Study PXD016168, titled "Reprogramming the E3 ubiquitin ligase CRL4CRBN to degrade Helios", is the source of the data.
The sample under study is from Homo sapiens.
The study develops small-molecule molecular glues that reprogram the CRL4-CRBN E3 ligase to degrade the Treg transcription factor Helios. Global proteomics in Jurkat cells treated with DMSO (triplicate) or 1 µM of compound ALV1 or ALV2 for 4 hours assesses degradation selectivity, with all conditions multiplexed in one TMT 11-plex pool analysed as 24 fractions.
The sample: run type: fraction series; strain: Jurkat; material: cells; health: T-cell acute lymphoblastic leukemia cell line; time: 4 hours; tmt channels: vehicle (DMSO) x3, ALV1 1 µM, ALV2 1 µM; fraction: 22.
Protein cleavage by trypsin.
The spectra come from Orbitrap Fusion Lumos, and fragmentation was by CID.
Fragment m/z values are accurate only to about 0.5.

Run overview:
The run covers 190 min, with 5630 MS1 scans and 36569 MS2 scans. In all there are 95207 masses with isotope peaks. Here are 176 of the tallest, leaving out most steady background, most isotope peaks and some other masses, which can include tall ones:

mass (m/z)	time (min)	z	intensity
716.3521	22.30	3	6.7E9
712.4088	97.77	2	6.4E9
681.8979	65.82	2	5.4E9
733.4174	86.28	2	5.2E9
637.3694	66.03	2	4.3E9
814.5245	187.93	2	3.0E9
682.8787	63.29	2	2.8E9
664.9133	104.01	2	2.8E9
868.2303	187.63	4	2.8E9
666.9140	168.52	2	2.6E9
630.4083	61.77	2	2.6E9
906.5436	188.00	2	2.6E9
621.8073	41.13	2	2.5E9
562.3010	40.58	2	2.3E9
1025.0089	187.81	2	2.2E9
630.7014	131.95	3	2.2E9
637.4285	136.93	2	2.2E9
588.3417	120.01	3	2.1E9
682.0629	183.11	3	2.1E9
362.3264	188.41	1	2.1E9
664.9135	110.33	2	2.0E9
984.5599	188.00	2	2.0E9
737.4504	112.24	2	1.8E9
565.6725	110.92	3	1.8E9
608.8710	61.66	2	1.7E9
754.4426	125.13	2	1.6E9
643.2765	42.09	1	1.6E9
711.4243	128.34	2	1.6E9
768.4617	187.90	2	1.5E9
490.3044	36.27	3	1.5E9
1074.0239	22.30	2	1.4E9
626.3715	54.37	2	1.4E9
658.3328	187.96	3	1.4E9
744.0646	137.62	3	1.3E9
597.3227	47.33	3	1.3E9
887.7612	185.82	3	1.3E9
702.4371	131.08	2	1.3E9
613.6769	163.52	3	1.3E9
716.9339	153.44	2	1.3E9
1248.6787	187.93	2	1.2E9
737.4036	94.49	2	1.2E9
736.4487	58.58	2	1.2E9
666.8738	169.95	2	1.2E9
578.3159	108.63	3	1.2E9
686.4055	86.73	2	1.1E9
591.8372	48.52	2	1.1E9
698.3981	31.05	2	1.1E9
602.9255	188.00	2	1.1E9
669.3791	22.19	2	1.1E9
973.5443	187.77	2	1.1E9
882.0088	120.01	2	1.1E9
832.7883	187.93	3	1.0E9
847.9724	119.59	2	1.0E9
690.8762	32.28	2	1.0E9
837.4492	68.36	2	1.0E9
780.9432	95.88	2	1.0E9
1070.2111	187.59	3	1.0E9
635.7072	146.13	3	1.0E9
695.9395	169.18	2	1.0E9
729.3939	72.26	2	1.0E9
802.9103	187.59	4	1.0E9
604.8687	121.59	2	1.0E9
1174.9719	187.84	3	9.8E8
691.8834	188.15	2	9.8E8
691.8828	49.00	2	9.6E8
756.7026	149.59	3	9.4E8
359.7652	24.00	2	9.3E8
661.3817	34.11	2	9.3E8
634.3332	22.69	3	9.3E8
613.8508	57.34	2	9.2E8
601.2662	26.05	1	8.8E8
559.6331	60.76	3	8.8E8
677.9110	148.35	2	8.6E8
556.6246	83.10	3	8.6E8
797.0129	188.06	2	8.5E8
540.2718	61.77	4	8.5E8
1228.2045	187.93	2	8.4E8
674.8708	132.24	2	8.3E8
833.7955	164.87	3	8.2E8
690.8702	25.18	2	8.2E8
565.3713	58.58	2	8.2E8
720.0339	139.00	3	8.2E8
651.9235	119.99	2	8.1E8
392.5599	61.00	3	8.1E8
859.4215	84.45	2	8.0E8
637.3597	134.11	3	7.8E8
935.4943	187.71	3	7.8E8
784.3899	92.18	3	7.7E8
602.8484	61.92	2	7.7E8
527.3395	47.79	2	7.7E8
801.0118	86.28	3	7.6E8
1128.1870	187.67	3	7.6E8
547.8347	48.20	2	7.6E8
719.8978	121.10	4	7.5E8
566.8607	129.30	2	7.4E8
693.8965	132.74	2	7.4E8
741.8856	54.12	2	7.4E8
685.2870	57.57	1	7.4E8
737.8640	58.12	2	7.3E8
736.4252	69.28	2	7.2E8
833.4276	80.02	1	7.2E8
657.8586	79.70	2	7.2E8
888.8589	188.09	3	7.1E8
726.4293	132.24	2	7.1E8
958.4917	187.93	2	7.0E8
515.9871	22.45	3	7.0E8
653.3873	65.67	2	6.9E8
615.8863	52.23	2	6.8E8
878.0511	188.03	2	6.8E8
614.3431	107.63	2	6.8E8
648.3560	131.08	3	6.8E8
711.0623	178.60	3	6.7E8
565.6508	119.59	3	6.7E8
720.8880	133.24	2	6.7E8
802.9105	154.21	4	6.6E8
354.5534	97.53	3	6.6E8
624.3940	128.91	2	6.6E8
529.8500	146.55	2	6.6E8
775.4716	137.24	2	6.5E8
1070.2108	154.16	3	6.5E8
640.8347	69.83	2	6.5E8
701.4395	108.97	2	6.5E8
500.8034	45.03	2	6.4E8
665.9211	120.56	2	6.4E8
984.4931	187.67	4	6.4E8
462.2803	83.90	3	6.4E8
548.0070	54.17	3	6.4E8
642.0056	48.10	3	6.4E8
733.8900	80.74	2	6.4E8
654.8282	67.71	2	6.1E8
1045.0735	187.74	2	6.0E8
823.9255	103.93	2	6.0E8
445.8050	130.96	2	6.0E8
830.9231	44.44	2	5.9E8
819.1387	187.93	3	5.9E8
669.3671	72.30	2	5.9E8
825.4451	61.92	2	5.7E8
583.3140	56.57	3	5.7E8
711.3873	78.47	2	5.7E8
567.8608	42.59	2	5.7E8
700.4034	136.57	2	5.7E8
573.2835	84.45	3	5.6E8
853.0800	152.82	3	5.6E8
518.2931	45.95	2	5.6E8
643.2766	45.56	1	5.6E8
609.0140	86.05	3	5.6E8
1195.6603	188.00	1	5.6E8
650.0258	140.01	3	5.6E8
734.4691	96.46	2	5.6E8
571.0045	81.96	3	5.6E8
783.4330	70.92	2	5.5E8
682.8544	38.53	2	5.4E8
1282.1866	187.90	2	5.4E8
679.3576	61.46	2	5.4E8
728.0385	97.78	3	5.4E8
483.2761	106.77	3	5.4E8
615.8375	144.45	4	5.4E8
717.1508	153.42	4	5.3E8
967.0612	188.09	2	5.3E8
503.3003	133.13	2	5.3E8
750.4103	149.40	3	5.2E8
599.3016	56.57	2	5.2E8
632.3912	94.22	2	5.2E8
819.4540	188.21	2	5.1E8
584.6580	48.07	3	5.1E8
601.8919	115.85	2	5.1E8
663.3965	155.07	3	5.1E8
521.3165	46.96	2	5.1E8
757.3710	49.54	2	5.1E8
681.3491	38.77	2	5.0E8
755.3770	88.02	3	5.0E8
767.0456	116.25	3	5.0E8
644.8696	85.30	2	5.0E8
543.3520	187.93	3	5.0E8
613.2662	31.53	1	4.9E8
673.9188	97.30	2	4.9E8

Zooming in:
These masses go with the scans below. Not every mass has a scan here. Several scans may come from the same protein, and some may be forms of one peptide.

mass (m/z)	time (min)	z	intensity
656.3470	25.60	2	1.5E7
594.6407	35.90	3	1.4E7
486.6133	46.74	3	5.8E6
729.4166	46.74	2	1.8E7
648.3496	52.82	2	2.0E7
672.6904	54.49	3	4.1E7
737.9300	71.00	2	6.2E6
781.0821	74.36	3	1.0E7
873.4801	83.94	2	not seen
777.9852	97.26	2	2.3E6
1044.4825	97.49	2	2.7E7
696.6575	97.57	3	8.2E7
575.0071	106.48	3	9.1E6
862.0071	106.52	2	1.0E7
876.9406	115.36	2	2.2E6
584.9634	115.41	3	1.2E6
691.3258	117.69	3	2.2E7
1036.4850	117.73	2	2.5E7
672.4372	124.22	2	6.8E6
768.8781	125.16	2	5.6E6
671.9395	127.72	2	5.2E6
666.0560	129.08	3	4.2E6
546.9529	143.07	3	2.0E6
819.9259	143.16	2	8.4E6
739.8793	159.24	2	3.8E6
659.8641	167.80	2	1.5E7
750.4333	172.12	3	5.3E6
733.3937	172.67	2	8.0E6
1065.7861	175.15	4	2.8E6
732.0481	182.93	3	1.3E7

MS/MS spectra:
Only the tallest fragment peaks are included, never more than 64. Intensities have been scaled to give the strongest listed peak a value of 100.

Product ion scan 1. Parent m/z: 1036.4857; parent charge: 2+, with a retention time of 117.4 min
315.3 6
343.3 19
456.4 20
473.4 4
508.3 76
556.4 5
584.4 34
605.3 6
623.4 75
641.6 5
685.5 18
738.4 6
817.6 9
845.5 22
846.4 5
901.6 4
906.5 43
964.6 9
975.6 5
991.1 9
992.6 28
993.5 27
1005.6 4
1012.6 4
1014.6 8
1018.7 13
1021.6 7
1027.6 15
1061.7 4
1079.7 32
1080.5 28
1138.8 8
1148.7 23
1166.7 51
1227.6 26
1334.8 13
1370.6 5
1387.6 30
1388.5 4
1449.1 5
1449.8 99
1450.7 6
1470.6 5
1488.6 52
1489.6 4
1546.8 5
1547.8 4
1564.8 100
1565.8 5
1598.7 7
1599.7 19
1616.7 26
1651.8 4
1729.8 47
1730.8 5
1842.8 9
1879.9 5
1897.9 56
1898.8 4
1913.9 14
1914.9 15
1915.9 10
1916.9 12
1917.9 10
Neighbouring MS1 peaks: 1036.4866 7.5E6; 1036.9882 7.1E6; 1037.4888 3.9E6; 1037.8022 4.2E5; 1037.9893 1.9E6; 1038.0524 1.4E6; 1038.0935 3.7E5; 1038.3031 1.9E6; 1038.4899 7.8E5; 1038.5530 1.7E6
Peak identities: 508.3 [y4], 623.4 [y5 +D], 738.4 [y6 +D], 906.5 [y8 +PA], 993.5 [y9 +S], 1080.5 [y10 +S], 1227.6 [y11 +F], 1387.6 [y12 +C(cam)], 1488.6 [y13 +T], 1616.7 [y14 +Q], 1729.8 [y15 +L], 343.3 [b1 +(tmt)-L], 456.4 [b2 +L], 584.4 [b3 +Q], 685.5 [b4 +T], 845.5 [b5 +C(cam)], 992.6 [b6 +F], 1079.7 [b7 +S], 1166.7 [b8 +S], 1334.8 [b10 +PA], 1449.8 [b11 +D], 1564.8 [b12 +D], 1651.8 [b13 +S], 1897.9 [b15 +MD], 1370.6 [y12-NH3], 1470.6 [y13-H2O], 1598.7 [y14-H2O], 1599.7 [y14-NH3], 975.6 [b6-NH3], 1061.7 [b7-H2O], 1148.7 [b8-H2O], 1546.8 [b12-H2O], 1879.9 [b15-H2O], 315.3 [a1], 556.4 [a3], 817.6 [a5], 964.6 [a6], 1138.8 [a8], 1027.6 [precursor-H2O^2+], 846.4 [b5 isotope], 1388.5 [y12 isotope], 1450.7 [b11 isotope], 1489.6 [y13 isotope], 1565.8 [b12 isotope], 1730.8 [y15 isotope], 1898.8 [b15 isotope]
Peptide: (tmt)-LLQTC(cam)FSSPADDSMDR, very strong
From: Hsp70-binding protein 1 (HSPBP1, Q9NZL4)

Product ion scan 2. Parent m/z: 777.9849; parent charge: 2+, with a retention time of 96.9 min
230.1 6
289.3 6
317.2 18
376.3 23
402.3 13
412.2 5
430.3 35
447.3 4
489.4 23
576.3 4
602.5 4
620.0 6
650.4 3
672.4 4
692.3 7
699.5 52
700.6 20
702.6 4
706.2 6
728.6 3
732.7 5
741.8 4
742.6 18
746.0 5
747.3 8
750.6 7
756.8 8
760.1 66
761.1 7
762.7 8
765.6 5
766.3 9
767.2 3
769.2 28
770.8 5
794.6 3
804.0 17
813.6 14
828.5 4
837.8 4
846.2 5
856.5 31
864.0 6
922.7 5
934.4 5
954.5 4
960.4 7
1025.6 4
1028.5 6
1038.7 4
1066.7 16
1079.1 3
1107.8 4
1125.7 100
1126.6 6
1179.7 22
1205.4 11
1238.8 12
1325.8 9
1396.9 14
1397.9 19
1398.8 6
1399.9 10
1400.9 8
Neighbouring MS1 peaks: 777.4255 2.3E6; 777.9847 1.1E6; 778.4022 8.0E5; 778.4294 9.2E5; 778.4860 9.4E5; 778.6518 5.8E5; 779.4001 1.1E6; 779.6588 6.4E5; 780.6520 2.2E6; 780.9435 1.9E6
Peak identities: 376.3 [y1 +K(tmt)], 489.4 [y2 +L], 602.5 [y3 +I], 699.5 [y4 +P], 813.6 [y5 +N], 1028.5 [y7 +SQ], 1125.7 [y8 +P], 1238.8 [y9 +L], 620.0 [y9^2+], 317.2 [b1 +(tmt)-S], 430.3 [b2 +L], 742.6 [b5 +PSQ], 856.5 [b6 +N], 1066.7 [b8 +PI], 1179.7 [b9 +L], 1107.8 [y8-H2O], 412.2 [b2-H2O], 289.3 [a1], 402.3 [a2], 828.5 [a6], 1038.7 [a8], 769.2 [precursor-H2O^2+], 700.6 [y4 isotope], 1126.6 [y8 isotope]
Peptide: (tmt)-SLPSQNPILK(tmt), very strong
From: Serrate RNA effector molecule homolog (SRRT, Q9BXP5)

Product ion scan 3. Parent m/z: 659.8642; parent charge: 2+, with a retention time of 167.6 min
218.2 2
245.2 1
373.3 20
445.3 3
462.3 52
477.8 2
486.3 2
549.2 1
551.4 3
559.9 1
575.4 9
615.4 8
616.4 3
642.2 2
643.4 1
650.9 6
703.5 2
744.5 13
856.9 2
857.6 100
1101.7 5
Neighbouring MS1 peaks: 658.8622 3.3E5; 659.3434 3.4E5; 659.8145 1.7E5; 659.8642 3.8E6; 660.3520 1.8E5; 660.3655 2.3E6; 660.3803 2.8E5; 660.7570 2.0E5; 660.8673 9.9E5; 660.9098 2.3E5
Peak identities: 218.2 [y2 +QA], 462.3 [y4 +PF], 575.4 [y5 +L], 703.5 [y6 +Q], 616.4 [b4], 744.5 [b5 +Q], 857.6 [b6 +L], 1101.7 [b8 +PF], 445.3 [y4-NH3], 650.9 [precursor-H2O^2+]
Peptide: (tmt)-GSELQLPFQA, strong
From: Pre-mRNA-processing-splicing factor 8 (PRPF8, Q6P2Q9)

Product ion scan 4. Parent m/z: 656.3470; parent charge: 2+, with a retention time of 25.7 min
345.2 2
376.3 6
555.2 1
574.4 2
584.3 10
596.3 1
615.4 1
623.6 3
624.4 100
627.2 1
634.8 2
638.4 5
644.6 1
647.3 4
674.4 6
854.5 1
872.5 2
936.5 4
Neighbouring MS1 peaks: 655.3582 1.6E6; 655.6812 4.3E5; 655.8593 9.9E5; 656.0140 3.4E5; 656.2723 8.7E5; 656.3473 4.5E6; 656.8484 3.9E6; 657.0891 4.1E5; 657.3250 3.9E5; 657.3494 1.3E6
Peak identities: 376.3 [y1 +K(tmt)], 638.4 [y3 +M(ox)D], 345.2 [b1 +(tmt)-D], 674.4 [b4 +LTD], 936.5 [b6 +M(ox)D], 647.3 [precursor-H2O^2+]
Peptide: (tmt)-DLTDM(ox)DK(tmt), strong
From: Cell division cycle protein 27 homolog (CDC27, P30260)

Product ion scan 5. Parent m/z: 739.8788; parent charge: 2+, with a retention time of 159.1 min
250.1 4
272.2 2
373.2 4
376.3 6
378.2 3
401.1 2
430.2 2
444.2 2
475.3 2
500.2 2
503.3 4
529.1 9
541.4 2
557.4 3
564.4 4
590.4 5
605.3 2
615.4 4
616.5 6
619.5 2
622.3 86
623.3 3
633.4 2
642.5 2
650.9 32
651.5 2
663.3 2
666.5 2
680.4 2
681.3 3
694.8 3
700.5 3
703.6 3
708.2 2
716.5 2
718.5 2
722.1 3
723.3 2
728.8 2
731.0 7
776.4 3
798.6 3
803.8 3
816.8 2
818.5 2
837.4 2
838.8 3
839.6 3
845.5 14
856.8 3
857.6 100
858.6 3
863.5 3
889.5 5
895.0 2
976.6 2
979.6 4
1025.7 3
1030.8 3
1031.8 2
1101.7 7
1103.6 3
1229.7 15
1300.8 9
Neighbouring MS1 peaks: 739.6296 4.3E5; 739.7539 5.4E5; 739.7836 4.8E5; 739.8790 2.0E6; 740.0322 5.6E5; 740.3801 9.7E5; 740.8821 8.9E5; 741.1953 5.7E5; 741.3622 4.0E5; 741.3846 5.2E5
Compared with scan 3, the neutral mass is about 160.03 Da heavier. The peaks in common include that scan's b4, b6 and b8. Moved by the same mass: that scan's y2 to 378.2 (y3 here), y4 to 622.3 (y5 here), y6 to 863.5 (y7 here).
Peak identities: 250.1 [y2 +AC(cam)], 378.2 [y3 +Q], 622.3 [y5 +PF], 863.5 [y7 +QL], 976.6 [y8 +L], 503.3 [b3 +(tmt)-GSE], 616.5 [b4 +L], 857.6 [b6 +QL], 1101.7 [b8 +PF], 1229.7 [b9 +Q], 1300.8 [b10 +A], 605.3 [y5-NH3], 845.5 [y7-H2O], 475.3 [a3], 716.5 [a5], 731.0 [precursor-H2O^2+], 623.3 [y5 isotope], 858.6 [b6 isotope]
Peptide: (tmt)-GSELQLPFQAC(cam), very strong
From: Pre-mRNA-processing-splicing factor 8 (PRPF8, Q6P2Q9)

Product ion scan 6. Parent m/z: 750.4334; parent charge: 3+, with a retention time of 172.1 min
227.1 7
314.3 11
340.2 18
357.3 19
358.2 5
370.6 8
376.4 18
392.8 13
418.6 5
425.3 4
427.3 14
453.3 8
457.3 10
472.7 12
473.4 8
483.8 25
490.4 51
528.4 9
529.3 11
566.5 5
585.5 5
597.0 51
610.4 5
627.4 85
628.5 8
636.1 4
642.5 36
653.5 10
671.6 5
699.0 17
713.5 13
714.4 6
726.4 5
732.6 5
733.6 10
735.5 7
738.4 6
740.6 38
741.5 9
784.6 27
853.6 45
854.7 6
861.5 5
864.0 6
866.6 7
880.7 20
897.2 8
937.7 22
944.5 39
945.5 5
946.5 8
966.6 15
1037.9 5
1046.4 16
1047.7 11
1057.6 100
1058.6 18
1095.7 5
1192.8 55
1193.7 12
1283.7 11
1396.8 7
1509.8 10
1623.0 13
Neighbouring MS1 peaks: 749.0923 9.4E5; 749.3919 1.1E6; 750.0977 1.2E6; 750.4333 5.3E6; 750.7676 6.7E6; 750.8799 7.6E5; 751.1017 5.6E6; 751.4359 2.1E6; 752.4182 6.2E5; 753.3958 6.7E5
Peak identities: 376.4 [y1 +K(tmt)], 490.4 [y2 +N], 627.4 [y3 +H], 314.3 [y3^2+], 740.6 [y4 +L], 853.6 [y5 +I], 427.3 [y5^2+], 966.6 [y6 +L], 1095.7 [y7 +E], 1192.8 [y8 +P], 597.0 [y8^2+], 653.5 [y9^2+ +L], 733.6 [y10^2+ +C(cam)], 861.5 [y13^2+ +NAA], 897.2 [y14^2+ +A], 946.5 [y15^2+ +V], 457.3 [b3 +(tmt)-GAV], 528.4 [b4 +A], 713.5 [b6 +NA], 357.3 [b6^2+], 784.6 [b7 +A], 944.5 [b8 +C(cam)], 472.7 [b8^2+], 1057.6 [b9 +L], 529.3 [b9^2+], 1283.7 [b11 +PE], 1396.8 [b12 +L], 699.0 [b12^2+], 1509.8 [b13 +I], 1623.0 [b14 +L], 880.7 [b15^2+ +H], 473.4 [y2-NH3], 610.4 [y3-NH3], 340.2 [b2-H2O], 642.5 [b5 or b11^2+], 937.7 [b16^2+ or y15-H2O^2+], 628.5 [y3 isotope], 714.4 [b6 isotope], 741.5 [y4 isotope], 854.7 [y5 isotope], 945.5 [b8 isotope], 1058.6 [b9 isotope], 1193.7 [y8 isotope]
Peptide: (tmt)-GAVANAAC(cam)LPELILHNK(tmt), very strong
From: Enhancer of filamentation 1 (NEDD9, Q14511)

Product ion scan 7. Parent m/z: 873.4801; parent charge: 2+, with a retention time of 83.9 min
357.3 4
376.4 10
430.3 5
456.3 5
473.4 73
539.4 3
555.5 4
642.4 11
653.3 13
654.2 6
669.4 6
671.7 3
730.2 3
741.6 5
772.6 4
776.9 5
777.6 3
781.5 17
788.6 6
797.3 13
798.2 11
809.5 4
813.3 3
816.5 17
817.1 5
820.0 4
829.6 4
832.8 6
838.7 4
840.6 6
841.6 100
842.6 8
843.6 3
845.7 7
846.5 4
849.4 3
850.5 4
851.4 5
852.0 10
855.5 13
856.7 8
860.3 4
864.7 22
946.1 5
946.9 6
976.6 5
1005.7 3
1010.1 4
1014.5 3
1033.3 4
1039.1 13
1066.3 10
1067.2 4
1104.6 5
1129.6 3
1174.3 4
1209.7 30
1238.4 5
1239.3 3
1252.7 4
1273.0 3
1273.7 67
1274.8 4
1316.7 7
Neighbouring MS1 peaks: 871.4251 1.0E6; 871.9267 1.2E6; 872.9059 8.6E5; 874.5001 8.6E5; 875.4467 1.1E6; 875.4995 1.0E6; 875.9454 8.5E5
Peak identities: 376.4 [y1 +K(tmt)], 473.4 [y2 +P], 1005.7 [y7], 1104.6 [y8 +V], 1316.7 [y10 +PD], 430.3 [b2 +(tmt)-SL], 642.4 [b4 +PD], 840.6 [b6 +VV], 1273.7 [b10], 456.3 [y2-NH3], 864.7 [precursor-H2O^2+], 1274.8 [b10 isotope]
Peptide: (tmt)-SLPDVVM(ox)NGDPK(tmt), very strong
From: Cysteine desulfurase (NFS1, Q9Y697)

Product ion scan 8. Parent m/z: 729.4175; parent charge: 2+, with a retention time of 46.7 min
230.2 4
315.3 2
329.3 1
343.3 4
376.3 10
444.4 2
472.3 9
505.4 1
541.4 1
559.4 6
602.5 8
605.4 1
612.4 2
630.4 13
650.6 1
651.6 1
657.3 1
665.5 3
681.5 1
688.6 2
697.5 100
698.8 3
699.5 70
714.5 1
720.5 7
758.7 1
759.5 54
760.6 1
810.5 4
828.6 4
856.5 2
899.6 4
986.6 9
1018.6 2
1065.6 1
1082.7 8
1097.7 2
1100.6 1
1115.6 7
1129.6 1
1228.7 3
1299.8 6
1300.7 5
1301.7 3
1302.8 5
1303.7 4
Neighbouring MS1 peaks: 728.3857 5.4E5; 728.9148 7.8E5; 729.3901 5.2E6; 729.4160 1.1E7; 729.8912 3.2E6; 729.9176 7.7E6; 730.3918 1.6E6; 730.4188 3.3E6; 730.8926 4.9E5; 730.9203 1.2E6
Peak identities: 376.3 [y1 +K(tmt)], 505.4 [y2 +E], 602.5 [y3 +P], 699.5 [y4 +P], 899.6 [y6 +AE], 986.6 [y7 +S], 1115.6 [y8 +E], 343.3 [b1 +(tmt)-L], 472.3 [b2 +E], 559.4 [b3 +S], 630.4 [b4 +A], 759.5 [b5 +E], 856.5 [b6 +P], 1082.7 [b8 +PE], 681.5 [y4-H2O], 810.5 [y5-H2O], 1097.7 [y8-H2O], 541.4 [b3-H2O], 612.4 [b4-H2O], 315.3 [a1], 444.4 [a2], 720.5 [precursor-H2O^2+], 760.6 [b5 isotope]
Peptide: (tmt)-LESAEPPEK(tmt), very strong
From: AT-rich interactive domain-containing protein 3A (ARID3A, Q99856)

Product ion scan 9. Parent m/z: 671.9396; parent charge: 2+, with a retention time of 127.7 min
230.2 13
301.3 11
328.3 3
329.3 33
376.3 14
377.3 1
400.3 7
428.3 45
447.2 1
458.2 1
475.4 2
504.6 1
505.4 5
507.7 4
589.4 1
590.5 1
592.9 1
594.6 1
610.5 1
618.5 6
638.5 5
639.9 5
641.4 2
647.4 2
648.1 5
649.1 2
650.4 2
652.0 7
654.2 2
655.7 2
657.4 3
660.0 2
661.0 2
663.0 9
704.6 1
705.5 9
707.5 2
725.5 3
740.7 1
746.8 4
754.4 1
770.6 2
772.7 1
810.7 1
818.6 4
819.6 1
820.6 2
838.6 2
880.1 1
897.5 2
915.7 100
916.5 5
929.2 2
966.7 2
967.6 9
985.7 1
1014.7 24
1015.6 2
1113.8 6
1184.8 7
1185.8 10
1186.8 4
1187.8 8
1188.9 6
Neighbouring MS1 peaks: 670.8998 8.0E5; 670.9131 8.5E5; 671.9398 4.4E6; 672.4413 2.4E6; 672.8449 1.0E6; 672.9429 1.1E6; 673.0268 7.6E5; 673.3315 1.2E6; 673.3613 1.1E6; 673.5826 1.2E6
Peak identities: 376.3 [y1 +K(tmt)], 505.4 [y2 +E], 618.5 [y3 +L], 705.5 [y4 +S], 818.6 [y5 +L], 915.7 [y6 +P], 1014.7 [y7 +V], 329.3 [b1 +(tmt)-V], 428.3 [b2 +V], 638.5 [b4 +PL], 725.5 [b5 +S], 838.6 [b6 +L], 967.6 [b7 +E], 897.5 [y6-H2O], 301.3 [a1], 400.3 [a2], 663.0 [precursor-H2O^2+], 377.3 [y1 isotope], 819.6 [y5 isotope], 916.5 [y6 isotope], 1015.6 [y7 isotope]
Peptide: (tmt)-VVPLSLEK(tmt), very strong
From: G protein-regulated inducer of neurite outgrowth 1 (GPRIN1, Q7Z2K8)

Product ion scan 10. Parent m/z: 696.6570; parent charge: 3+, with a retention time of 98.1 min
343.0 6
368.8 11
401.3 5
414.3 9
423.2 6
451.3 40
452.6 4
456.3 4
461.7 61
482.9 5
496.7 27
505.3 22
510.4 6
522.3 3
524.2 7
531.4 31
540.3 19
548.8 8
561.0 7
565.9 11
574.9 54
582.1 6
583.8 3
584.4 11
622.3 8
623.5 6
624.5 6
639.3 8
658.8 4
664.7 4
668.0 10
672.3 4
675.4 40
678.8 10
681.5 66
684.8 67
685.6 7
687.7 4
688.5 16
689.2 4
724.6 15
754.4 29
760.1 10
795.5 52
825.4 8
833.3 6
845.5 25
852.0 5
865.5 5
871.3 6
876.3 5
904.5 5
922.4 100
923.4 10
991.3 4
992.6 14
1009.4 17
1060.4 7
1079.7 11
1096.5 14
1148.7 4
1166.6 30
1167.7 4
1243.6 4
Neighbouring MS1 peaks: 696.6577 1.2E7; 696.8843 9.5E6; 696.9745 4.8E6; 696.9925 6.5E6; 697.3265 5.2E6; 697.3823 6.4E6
Compared with scan 1, this peptide measures about 15.99 Da heavier. The peaks in common include scan 1's b2, b3, b5, b6, b7 and b8. Moved by the same mass: that scan's y4 to 524.2, y5 to 639.3, y6 to 754.4, y8 to 922.4, y9 to 1009.4.
Peak identities: 524.2 [y4], 639.3 [y5 +D], 754.4 [y6 +D], 825.4 [y7 +A], 922.4 [y8 +P], 461.7 [y8^2+], 1009.4 [y9 +S], 505.3 [y9^2+], 1096.5 [y10 +S], 548.8 [y10^2+], 1243.6 [y11 +F], 456.3 [b2 +(tmt)-LL], 584.4 [b3 +Q], 845.5 [b5 +TC(cam)], 992.6 [b6 +F], 1079.7 [b7 +S], 1166.6 [b8 +S], 668.0 [b10^2+ +PA], 1148.7 [b8-H2O], 574.9 [b8-H2O^2+], 923.4 [y8 isotope], 1167.7 [b8 isotope]
Peptide: (tmt)-LLQTC(cam)FSSPADDSM(ox)DR, very strong
From: Hsp70-binding protein 1 (HSPBP1, Q9NZL4)

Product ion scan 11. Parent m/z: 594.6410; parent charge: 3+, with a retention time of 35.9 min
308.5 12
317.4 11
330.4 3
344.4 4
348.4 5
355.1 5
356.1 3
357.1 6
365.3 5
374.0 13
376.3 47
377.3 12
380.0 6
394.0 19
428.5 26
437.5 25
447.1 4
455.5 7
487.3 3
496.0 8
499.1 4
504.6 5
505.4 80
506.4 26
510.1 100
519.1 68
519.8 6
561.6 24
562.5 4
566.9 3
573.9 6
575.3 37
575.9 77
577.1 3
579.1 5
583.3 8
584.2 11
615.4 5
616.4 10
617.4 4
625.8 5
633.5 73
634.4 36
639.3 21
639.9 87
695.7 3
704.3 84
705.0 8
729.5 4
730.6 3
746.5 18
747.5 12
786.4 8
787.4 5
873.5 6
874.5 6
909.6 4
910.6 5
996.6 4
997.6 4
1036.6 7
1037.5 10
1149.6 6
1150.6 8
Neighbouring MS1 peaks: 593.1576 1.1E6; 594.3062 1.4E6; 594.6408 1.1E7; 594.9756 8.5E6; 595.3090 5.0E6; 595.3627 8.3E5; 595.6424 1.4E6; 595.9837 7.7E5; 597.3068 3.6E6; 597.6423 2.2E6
Peak identities: 376.3 [y1 +K(tmt)], 505.4 [y2 +E], 633.5 [y3 +Q], 317.4 [y3^2+], 746.5 [y4 +L], 374.0 [y4^2+], 909.6 [y5 +Y], 455.5 [y5^2+], 996.6 [y6 +S], 786.4 [b4], 394.0 [b4^2+], 873.5 [b5 +S], 437.5 [b5^2+], 1036.6 [b6 +Y], 519.1 [b6^2+], 1149.6 [b7 +L], 575.3 [b7^2+], 639.3 [b8^2+ +Q], 704.3 [b9^2+ +E], 487.3 [y2-H2O], 615.4 [y3-H2O], 616.4 [y3-NH3], 729.5 [y4-NH3], 428.5 [b5-H2O^2+], 377.3 [y1 isotope], 506.4 [y2 isotope], 617.4 [y3-NH3 isotope], 634.4 [y3 isotope], 787.4 [b4 isotope]
Peptide: (tmt)-HC(cam)C(cam)VSYLQEK(tmt), very strong
From: Fibulin-2 (FBLN2, P98095)

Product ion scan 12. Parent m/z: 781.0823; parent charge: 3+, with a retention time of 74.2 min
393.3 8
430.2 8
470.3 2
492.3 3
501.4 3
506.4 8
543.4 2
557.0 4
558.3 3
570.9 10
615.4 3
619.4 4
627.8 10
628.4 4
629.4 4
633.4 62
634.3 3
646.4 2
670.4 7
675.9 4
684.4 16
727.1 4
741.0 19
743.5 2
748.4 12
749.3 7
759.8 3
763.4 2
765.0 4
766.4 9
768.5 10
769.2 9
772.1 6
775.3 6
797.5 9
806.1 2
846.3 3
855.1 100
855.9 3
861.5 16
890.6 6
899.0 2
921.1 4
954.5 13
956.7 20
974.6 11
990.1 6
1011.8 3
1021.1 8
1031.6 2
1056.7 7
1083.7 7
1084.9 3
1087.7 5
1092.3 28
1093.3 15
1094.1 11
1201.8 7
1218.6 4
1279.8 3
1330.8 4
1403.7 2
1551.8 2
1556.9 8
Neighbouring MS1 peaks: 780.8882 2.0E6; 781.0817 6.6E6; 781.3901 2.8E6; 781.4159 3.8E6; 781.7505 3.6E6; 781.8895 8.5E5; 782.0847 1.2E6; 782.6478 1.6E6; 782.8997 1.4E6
Peak identities: 633.4 [y6], 748.4 [y7 +D], 861.5 [y8 +L], 974.6 [y9 +I], 1087.7 [y10 +L], 1201.8 [y11 +N], 1330.8 [y12 +E], 1556.9 [y14 +PE], 921.1 [y17^2+ +GAR], 956.7 [y18^2+ +A], 1021.1 [y19^2+ +E], 430.2 [b2 +(tmt)-AE], 501.4 [b3 +A], 558.3 [b4 +G], 629.4 [b5 +A], 393.3 [b6^2+ +R], 506.4 [b8^2+ +PE], 570.9 [b9^2+ +E], 627.8 [b10^2+ +N], 684.4 [b11^2+ +L], 741.0 [b12^2+ +I], 797.5 [b13^2+ +L], 855.1 [b14^2+ +D], 890.6 [b15^2+ +A], 954.5 [b16^2+ +Q], 990.1 [b17^2+ +A], 615.4 [y6-H2O], 768.5 [b6-NH3], 1031.6 [b18-H2O^2+], 634.3 [y6 isotope], 749.3 [y7 isotope]
Peptide: (tmt)-AEAGARPEENLILDAQATSR, very strong
From: Fibulin-2 (FBLN2, P98095)

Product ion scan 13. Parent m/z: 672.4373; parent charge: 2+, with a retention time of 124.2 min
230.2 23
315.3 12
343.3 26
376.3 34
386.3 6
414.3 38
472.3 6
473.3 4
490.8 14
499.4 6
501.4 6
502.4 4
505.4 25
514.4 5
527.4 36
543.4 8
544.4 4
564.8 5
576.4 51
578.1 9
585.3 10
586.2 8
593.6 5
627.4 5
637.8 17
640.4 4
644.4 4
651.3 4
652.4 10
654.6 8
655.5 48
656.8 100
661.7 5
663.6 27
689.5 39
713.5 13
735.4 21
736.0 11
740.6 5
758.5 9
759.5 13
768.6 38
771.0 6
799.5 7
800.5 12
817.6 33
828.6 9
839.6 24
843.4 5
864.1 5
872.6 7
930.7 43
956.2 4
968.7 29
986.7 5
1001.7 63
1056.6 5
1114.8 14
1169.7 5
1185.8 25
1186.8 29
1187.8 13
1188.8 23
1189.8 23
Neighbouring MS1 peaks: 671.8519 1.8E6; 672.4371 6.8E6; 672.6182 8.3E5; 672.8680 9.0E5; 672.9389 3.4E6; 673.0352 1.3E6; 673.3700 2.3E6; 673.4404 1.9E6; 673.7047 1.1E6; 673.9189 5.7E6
Peak identities: 376.3 [y1 +K(tmt)], 505.4 [y2 +E], 576.4 [y3 +A], 689.5 [y4 +L], 817.6 [y5 +Q], 930.7 [y6 +L], 1001.7 [y7 +A], 501.4 [y7^2+], 343.3 [b1 +(tmt)-L], 414.3 [b2 +A], 527.4 [b3 +L], 655.5 [b4 +Q], 768.6 [b5 +L], 839.6 [b6 +A], 968.7 [b7 +E], 799.5 [y5-H2O], 800.5 [y5-NH3], 315.3 [a1], 386.3 [a2], 499.4 [a3], 627.4 [a4], 740.6 [a5], 663.6 [precursor-H2O^2+]
Peptide: (tmt)-LALQLAEK(tmt), very strong
From: Eukaryotic translation initiation factor 3 subunit C-like protein (EIF3CL, B5ME19) (or a close relative)

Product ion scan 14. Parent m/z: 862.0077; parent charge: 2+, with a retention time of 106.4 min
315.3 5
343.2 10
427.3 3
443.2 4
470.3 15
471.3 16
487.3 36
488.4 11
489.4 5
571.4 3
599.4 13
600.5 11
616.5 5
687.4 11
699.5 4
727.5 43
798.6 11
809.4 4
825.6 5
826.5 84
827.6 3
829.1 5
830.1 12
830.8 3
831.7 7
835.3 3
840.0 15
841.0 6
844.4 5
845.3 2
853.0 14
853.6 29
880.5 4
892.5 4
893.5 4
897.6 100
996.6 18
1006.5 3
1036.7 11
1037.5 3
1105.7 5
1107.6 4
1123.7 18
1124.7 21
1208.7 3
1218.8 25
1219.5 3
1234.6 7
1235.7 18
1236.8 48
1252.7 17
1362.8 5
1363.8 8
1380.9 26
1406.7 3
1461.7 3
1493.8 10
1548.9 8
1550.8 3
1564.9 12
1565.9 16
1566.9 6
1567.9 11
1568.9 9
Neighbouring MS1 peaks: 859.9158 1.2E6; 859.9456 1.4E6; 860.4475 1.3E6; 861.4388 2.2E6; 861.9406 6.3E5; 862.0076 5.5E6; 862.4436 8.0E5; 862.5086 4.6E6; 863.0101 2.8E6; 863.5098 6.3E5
Peak identities: 487.3 [y4], 687.4 [y6 +SI], 897.6 [y8 +PL], 996.6 [y9 +V], 1124.7 [y10 +Q], 1252.7 [y11 +Q], 1380.9 [y12 +Q], 343.2 [b1 +(tmt)-L], 471.3 [b2 +Q], 599.4 [b3 +Q], 727.5 [b4 +Q], 826.5 [b5 +V], 1036.7 [b7 +PL], 1123.7 [b8 +S], 1236.8 [b9 +I], 1548.9 [b12 +PTN], 470.3 [y4-NH3], 880.5 [y8-NH3], 1107.6 [y10-NH3], 1234.6 [y11-H2O], 1235.7 [y11-NH3], 1362.8 [y12-H2O], 1363.8 [y12-NH3], 809.4 [b5-NH3], 1105.7 [b8-H2O], 1218.8 [b9-H2O], 315.3 [a1], 571.4 [a3], 699.5 [a4], 798.6 [a5], 1208.7 [a9], 853.0 [precursor-H2O^2+], 488.4 [y4 isotope], 827.6 [b5 isotope], 1037.5 [b7 isotope]
Peptide: (tmt)-LQQQVPLSIPTNR, very strong
From: Mitogen-activated protein kinase kinase kinase kinase 2 (MAP4K2, Q12851)

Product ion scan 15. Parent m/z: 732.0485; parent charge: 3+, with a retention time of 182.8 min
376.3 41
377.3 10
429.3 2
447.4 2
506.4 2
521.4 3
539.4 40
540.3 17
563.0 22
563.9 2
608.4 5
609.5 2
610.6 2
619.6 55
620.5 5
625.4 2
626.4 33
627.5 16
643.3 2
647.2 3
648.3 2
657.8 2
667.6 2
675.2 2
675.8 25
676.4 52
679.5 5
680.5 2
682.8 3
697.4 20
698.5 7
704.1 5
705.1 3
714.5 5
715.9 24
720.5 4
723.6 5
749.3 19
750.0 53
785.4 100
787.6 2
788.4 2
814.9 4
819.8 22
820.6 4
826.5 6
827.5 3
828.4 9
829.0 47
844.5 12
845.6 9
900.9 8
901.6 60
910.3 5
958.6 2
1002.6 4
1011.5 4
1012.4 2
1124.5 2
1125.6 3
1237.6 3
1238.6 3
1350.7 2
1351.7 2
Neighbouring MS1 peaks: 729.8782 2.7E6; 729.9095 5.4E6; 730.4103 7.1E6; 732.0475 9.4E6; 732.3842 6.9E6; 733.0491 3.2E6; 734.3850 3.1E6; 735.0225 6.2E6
Peak identities: 376.3 [y1 +K(tmt)], 539.4 [y2 +Y], 626.4 [y3 +S], 697.4 [y4 +A], 844.5 [y5 +F], 1011.5 [b7], 506.4 [b7^2+], 1124.5 [b8 +I], 563.0 [b8^2+], 1237.6 [b9 +L], 619.6 [b9^2+], 1350.7 [b10 +L], 675.8 [b10^2+], 749.3 [b11^2+ +F], 785.4 [b12^2+ +A], 828.4 [b13^2+ +S], 521.4 [y2-H2O], 608.4 [y3-H2O], 679.5 [y4-H2O], 826.5 [y5-H2O], 819.8 [b13-H2O^2+], 540.3 [y2 isotope], 609.5 [y3-H2O isotope], 627.5 [y3 isotope], 698.5 [y4 isotope], 1012.4 [b7 isotope], 1351.7 [b10 isotope]
Peptide: (tmt)-M(ox)NSSC(cam)ADILLFASYK(tmt), very strong
From: Pre-mRNA-processing-splicing factor 8 (PRPF8, Q6P2Q9)

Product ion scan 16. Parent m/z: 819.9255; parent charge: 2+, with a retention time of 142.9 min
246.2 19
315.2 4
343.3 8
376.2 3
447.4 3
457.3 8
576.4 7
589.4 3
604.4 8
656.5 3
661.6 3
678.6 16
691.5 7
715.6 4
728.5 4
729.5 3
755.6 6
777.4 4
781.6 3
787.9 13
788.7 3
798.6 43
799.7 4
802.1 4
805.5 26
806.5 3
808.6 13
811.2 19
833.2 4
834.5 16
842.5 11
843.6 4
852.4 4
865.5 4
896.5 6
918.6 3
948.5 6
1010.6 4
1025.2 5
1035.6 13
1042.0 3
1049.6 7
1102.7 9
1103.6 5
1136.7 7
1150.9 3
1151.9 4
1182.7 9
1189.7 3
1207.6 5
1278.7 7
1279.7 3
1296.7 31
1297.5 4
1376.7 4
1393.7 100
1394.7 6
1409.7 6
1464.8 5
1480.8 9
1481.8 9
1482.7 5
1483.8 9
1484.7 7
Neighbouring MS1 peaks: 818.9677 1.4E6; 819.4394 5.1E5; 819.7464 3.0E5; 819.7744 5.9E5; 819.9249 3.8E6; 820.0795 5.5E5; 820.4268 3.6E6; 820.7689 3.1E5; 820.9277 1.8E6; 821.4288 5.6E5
Peak identities: 246.2 [y2 +AR], 834.5 [y8], 948.5 [y9 +N], 1035.6 [y10 +S], 1182.7 [y11 +F], 1296.7 [y12 +N], 457.3 [b2 +(tmt)-IN], 604.4 [b3 +F], 691.5 [b4 +S], 805.5 [b5 +N], 1049.6 [b7 +PF], 1136.7 [b8 +S], 1207.6 [b9 +A], 1393.7 [b11 +AD], 1464.8 [b12 +A], 1189.7 [b9-H2O], 1376.7 [b11-NH3], 315.2 [a1], 576.4 [a3], 777.4 [a5], 343.3 [b1 or y3-H2O], 811.2 [precursor-H2O^2+], 806.5 [b5 isotope], 1297.5 [y12 isotope], 1394.7 [b11 isotope]
Peptide: (tmt)-INFSNPFSAADAR, very strong
From: Calcipressin-1 (RCAN1, P53805)

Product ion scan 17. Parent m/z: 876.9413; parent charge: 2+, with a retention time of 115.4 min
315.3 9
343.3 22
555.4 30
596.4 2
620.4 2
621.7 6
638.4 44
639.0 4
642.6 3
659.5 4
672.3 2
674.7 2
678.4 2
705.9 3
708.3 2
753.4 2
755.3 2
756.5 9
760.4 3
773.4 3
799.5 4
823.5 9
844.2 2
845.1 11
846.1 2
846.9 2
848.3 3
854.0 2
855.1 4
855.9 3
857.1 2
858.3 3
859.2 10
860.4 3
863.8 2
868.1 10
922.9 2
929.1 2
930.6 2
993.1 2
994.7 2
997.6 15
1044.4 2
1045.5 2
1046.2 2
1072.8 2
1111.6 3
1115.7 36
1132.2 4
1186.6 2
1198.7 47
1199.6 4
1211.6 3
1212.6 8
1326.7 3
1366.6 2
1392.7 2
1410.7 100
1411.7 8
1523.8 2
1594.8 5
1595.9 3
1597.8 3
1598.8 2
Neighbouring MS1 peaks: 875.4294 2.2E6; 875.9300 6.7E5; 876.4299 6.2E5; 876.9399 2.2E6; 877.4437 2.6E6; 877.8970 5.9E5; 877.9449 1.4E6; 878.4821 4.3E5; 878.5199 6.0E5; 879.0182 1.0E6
Peak identities: 638.4 [y6], 997.6 [y9 +PFD], 1111.6 [y10 +N], 1198.7 [y11 +S], 1410.7 [y13 +PD], 705.9 [y13^2+], 343.3 [b1 +(tmt)-I], 555.4 [b3 +PD], 642.6 [b4 +S], 756.5 [b5 +N], 1115.7 [b8 +PFD], 1186.6 [b9 +A], 620.4 [y6-H2O], 1392.7 [y13-H2O], 315.3 [a1], 868.1 [precursor-H2O^2+], 1199.6 [y11 isotope], 1411.7 [y13 isotope]
Peptide: (tmt)-IPDSNPFDATAGYR, very strong
From: Rab11 family-interacting protein 2 (RAB11FIP2, Q7L804)

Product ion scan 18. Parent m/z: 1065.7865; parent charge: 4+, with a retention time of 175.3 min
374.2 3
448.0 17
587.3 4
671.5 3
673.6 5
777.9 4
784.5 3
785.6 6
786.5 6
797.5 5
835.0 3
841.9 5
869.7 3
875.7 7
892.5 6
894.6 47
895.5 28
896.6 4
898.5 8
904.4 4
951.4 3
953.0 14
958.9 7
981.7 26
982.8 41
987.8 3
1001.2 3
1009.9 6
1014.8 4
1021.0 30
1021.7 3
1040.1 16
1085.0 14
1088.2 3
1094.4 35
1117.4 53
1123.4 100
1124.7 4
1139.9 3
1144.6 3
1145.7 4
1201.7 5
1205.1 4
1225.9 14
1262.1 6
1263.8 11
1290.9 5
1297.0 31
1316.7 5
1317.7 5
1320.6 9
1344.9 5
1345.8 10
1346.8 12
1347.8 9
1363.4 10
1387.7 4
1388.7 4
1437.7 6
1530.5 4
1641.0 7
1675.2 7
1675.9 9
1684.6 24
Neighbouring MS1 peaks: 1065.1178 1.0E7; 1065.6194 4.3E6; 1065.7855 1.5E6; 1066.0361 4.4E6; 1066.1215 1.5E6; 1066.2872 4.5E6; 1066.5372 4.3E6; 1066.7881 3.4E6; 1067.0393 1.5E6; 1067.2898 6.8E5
Peak identities: 374.2 [y3 +AQR], 587.3 [y5 +NV], 797.5 [y7 +PL], 894.6 [y8 +P], 448.0 [y8^2+], 981.7 [y9 +S], 1144.6 [y10 +Y], 1201.7 [y11 +G], 1316.7 [y12 +D], 1387.7 [y13 +A], 1297.0 [y23^2+], 835.0 [b13^2+], 1139.9 [b18^2+], 1530.5 [b25^2+], 1021.0 [b25^3+], 1346.8 [b22-H2O^2+], 895.5 [y8 isotope], 1317.7 [y12 isotope], 1388.7 [y13 isotope]
Peptide: (tmt)-ALIHAPPQRPQDDYSVLFEDTSYADGYSPPLNVAQR, strong
From: SAGA-associated factor 29 (SGF29, Q96ES7)

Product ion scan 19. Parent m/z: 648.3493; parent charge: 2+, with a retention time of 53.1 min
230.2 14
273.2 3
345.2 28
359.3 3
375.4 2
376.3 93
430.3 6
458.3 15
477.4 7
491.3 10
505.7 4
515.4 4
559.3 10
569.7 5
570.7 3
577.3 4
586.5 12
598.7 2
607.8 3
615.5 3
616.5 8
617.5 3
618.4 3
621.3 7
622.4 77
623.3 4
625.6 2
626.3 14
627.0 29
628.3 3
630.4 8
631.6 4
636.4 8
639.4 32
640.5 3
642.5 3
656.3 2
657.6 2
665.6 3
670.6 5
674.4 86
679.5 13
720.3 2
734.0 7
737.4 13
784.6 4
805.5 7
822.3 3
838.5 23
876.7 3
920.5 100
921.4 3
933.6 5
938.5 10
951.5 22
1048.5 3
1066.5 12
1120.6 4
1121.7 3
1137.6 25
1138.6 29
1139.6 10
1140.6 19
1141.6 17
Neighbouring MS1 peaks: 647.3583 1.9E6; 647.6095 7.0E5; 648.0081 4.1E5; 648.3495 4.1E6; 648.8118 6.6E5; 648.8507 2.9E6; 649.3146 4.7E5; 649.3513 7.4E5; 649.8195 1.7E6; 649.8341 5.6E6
Compared with scan 4, the neutral mass is about 16.00 Da lighter. Shared peaks include that scan's b1, b4 and y1. Moved by the same mass: that scan's b6 to 920.5, y3 to 622.4.
Peak identities: 376.3 [y1 +K(tmt)], 491.3 [y2 +D], 622.4 [y3 +M], 737.4 [y4 +D], 838.5 [y5 +T], 951.5 [y6 +L], 345.2 [b1 +(tmt)-D], 458.3 [b2 +L], 559.3 [b3 +T], 674.4 [b4 +D], 805.5 [b5 +M], 920.5 [b6 +D], 359.3 [y1-NH3], 720.3 [y4-NH3], 933.6 [y6-H2O], 656.3 [b4-H2O], 430.3 [a2], 639.4 [precursor-H2O^2+], 623.3 [y3 isotope], 921.4 [b6 isotope]
Peptide: (tmt)-DLTDMDK(tmt), very strong
From: Cell division cycle protein 27 homolog (CDC27, P30260)

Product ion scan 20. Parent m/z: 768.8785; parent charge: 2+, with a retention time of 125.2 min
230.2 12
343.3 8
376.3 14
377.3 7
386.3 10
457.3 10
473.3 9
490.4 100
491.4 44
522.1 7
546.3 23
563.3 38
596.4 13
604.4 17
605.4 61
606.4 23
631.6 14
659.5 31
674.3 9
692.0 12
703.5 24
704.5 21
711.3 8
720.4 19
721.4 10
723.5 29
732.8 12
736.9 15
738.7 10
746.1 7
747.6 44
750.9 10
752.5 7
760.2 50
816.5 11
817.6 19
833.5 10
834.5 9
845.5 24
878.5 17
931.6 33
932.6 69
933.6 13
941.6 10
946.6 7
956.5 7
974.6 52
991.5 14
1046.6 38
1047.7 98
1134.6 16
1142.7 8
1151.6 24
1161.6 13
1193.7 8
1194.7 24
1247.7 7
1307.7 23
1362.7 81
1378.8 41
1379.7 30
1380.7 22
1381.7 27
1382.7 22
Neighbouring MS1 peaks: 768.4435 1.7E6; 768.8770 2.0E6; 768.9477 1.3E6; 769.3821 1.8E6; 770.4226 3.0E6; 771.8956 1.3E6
Peak identities: 563.3 [y4], 878.5 [y6 +WE], 991.5 [y7 +I], 1151.6 [y8 +C(cam)], 659.5 [b4], 845.5 [b5 +W], 974.6 [b6 +E], 1134.6 [b7 +C(cam)], 1247.7 [b8 +I], 1362.7 [b9 +D], 956.5 [b6-H2O], 817.6 [a5], 946.6 [a6], 386.3 [b2 or y3-NH3], 546.3 [b3 or y4-NH3], 760.2 [precursor-H2O^2+]
Peptide: (tmt)-GVC(cam)IWEC(cam)IDR, very strong
From: Myotubularin-related protein 13 (SBF2, Q86WG5)

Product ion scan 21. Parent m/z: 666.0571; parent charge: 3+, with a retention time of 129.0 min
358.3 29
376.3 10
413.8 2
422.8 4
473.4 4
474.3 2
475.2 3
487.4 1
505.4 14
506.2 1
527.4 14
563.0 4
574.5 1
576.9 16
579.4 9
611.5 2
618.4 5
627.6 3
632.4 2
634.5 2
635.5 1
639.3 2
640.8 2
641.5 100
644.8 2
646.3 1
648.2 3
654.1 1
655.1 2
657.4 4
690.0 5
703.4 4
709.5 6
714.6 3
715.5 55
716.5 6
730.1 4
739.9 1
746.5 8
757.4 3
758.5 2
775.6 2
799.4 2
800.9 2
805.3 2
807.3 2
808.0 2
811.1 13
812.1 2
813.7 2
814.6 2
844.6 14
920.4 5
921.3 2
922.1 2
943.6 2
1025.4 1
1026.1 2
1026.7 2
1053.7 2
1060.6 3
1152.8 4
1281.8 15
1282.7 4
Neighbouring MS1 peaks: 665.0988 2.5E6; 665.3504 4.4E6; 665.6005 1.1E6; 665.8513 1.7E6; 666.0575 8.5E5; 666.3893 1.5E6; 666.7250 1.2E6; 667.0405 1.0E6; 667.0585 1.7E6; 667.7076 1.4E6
Peak identities: 376.3 [y1 +K(tmt)], 505.4 [y2 +E], 618.4 [y3 +L], 715.5 [y4 +P], 844.6 [y5 +E], 422.8 [y5^2+], 611.5 [y8^2+ +YDV], 709.5 [y10^2+ +PV], 579.4 [b3 +(tmt)-HLV], 527.4 [b7^2+], 1152.8 [b8 +V], 576.9 [b8^2+], 1281.8 [b9 +E], 641.5 [b9^2+], 690.0 [b10^2+ +P], 746.5 [b11^2+ +L], 811.1 [b12^2+ +E], 757.4 [b5-H2O], 632.4 [b9-H2O^2+], 358.3 [y1-H2O or y4^2+], 506.2 [y2 isotope], 716.5 [y4 isotope], 758.5 [b5-H2O isotope], 1282.7 [b9 isotope]
Peptide: (tmt)-HLVPVYDVEPLEK(tmt), very strong
From: Pre-mRNA-processing-splicing factor 8 (PRPF8, Q6P2Q9)

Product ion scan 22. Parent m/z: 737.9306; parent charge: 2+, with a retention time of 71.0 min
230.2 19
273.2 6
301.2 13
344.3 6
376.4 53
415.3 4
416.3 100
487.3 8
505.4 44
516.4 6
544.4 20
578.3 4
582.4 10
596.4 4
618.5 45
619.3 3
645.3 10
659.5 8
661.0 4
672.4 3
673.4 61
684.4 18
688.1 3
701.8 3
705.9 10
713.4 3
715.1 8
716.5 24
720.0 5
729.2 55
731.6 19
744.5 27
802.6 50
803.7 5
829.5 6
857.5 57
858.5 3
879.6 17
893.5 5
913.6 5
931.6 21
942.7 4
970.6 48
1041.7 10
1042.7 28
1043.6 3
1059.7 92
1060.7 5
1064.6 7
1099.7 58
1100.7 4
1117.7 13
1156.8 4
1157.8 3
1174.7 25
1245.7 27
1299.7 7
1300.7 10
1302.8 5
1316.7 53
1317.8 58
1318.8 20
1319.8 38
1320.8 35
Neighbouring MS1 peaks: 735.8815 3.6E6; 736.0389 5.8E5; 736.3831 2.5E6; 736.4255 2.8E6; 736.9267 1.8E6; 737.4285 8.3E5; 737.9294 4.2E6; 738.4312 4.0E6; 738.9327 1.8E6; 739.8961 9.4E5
Peak identities: 376.4 [y1 +K(tmt)], 505.4 [y2 +E], 618.5 [y3 +L], 731.6 [y4 +L], 802.6 [y5 +A], 931.6 [y6 +E], 1059.7 [y7 +Q], 1174.7 [y8 +D], 301.2 [b1 +(tmt)-A], 416.3 [b2 +D], 544.4 [b3 +Q], 673.4 [b4 +E], 744.5 [b5 +A], 857.5 [b6 +L], 970.6 [b7 +L], 1099.7 [b8 +E], 487.3 [y2-H2O], 913.6 [y6-H2O], 1041.7 [y7-H2O], 1042.7 [y7-NH3], 1156.8 [y8-H2O], 273.2 [a1], 516.4 [a3], 716.5 [a5], 829.5 [a6], 942.7 [a7], 729.2 [precursor-H2O^2+], 619.3 [y3 isotope], 803.7 [y5 isotope], 858.5 [b6 isotope], 1043.6 [y7-NH3 isotope], 1060.7 [y7 isotope], 1100.7 [b8 isotope]
Peptide: (tmt)-ADQEALLEK(tmt), very strong
From: Equilibrative nucleoside transporter 3 (SLC29A3, Q9BZD2)

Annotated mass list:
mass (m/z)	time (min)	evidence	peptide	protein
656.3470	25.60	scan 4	(tmt)-DLTDM(ox)DK(tmt)	CDC27
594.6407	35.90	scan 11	(tmt)-HC(cam)C(cam)VSYLQEK(tmt)	FBLN2
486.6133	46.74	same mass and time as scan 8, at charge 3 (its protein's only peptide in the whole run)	(tmt)-LESAEPPEK(tmt)	ARID3A (rests on one peptide)
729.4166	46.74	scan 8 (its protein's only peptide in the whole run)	(tmt)-LESAEPPEK(tmt)	ARID3A (rests on one peptide)
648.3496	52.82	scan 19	(tmt)-DLTDMDK(tmt)	CDC27
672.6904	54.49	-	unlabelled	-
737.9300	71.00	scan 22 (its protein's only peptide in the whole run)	(tmt)-ADQEALLEK(tmt)	SLC29A3 (rests on one peptide)
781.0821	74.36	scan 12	(tmt)-AEAGARPEENLILDAQATSR	FBLN2
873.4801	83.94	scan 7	(tmt)-SLPDVVM(ox)NGDPK(tmt)	NFS1
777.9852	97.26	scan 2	(tmt)-SLPSQNPILK(tmt)	SRRT
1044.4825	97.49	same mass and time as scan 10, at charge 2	(tmt)-LLQTC(cam)FSSPADDSM(ox)DR	HSPBP1
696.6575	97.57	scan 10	(tmt)-LLQTC(cam)FSSPADDSM(ox)DR	HSPBP1
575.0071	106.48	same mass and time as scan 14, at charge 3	(tmt)-LQQQVPLSIPTNR	MAP4K2
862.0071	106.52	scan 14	(tmt)-LQQQVPLSIPTNR	MAP4K2
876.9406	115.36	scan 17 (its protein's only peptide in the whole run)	(tmt)-IPDSNPFDATAGYR	RAB11FIP2 (rests on one peptide)
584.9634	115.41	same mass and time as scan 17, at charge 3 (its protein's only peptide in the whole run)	(tmt)-IPDSNPFDATAGYR	RAB11FIP2 (rests on one peptide)
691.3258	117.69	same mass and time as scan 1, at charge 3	(tmt)-LLQTC(cam)FSSPADDSMDR	HSPBP1
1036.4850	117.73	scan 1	(tmt)-LLQTC(cam)FSSPADDSMDR	HSPBP1
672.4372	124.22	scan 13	(tmt)-LALQLAEK(tmt)	EIF3CL (or a close relative)
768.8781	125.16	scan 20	(tmt)-GVC(cam)IWEC(cam)IDR	SBF2
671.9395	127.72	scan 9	(tmt)-VVPLSLEK(tmt)	GPRIN1
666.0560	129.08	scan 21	(tmt)-HLVPVYDVEPLEK(tmt)	PRPF8
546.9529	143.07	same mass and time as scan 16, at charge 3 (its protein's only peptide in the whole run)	(tmt)-INFSNPFSAADAR	RCAN1 (rests on one peptide)
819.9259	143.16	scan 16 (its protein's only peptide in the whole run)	(tmt)-INFSNPFSAADAR	RCAN1 (rests on one peptide)
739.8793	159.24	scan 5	(tmt)-GSELQLPFQAC(cam)	PRPF8
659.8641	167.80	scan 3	(tmt)-GSELQLPFQA	PRPF8
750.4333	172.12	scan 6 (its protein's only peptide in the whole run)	(tmt)-GAVANAAC(cam)LPELILHNK(tmt)	NEDD9 (rests on one peptide)
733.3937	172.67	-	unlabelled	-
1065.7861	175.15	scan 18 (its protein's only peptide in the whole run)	(tmt)-ALIHAPPQRPQDDYSVLFEDTSYADGYSPPLNVAQR	SGF29 (rests on one peptide)
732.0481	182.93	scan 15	(tmt)-M(ox)NSSC(cam)ADILLFASYK(tmt)	PRPF8

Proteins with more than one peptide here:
- Scans 3, 5, 15 and 21: 4 peptides of Pre-mRNA-processing-splicing factor 8 (PRPF8, Q6P2Q9). These scans cover residues 904-916, 1622-1636 and 1886-1896 of its 2335 residues.
- Scans 11 and 12: 2 peptides of Fibulin-2 (FBLN2, P98095). These scans cover residues 330-349 and 478-487 of its 1184 residues.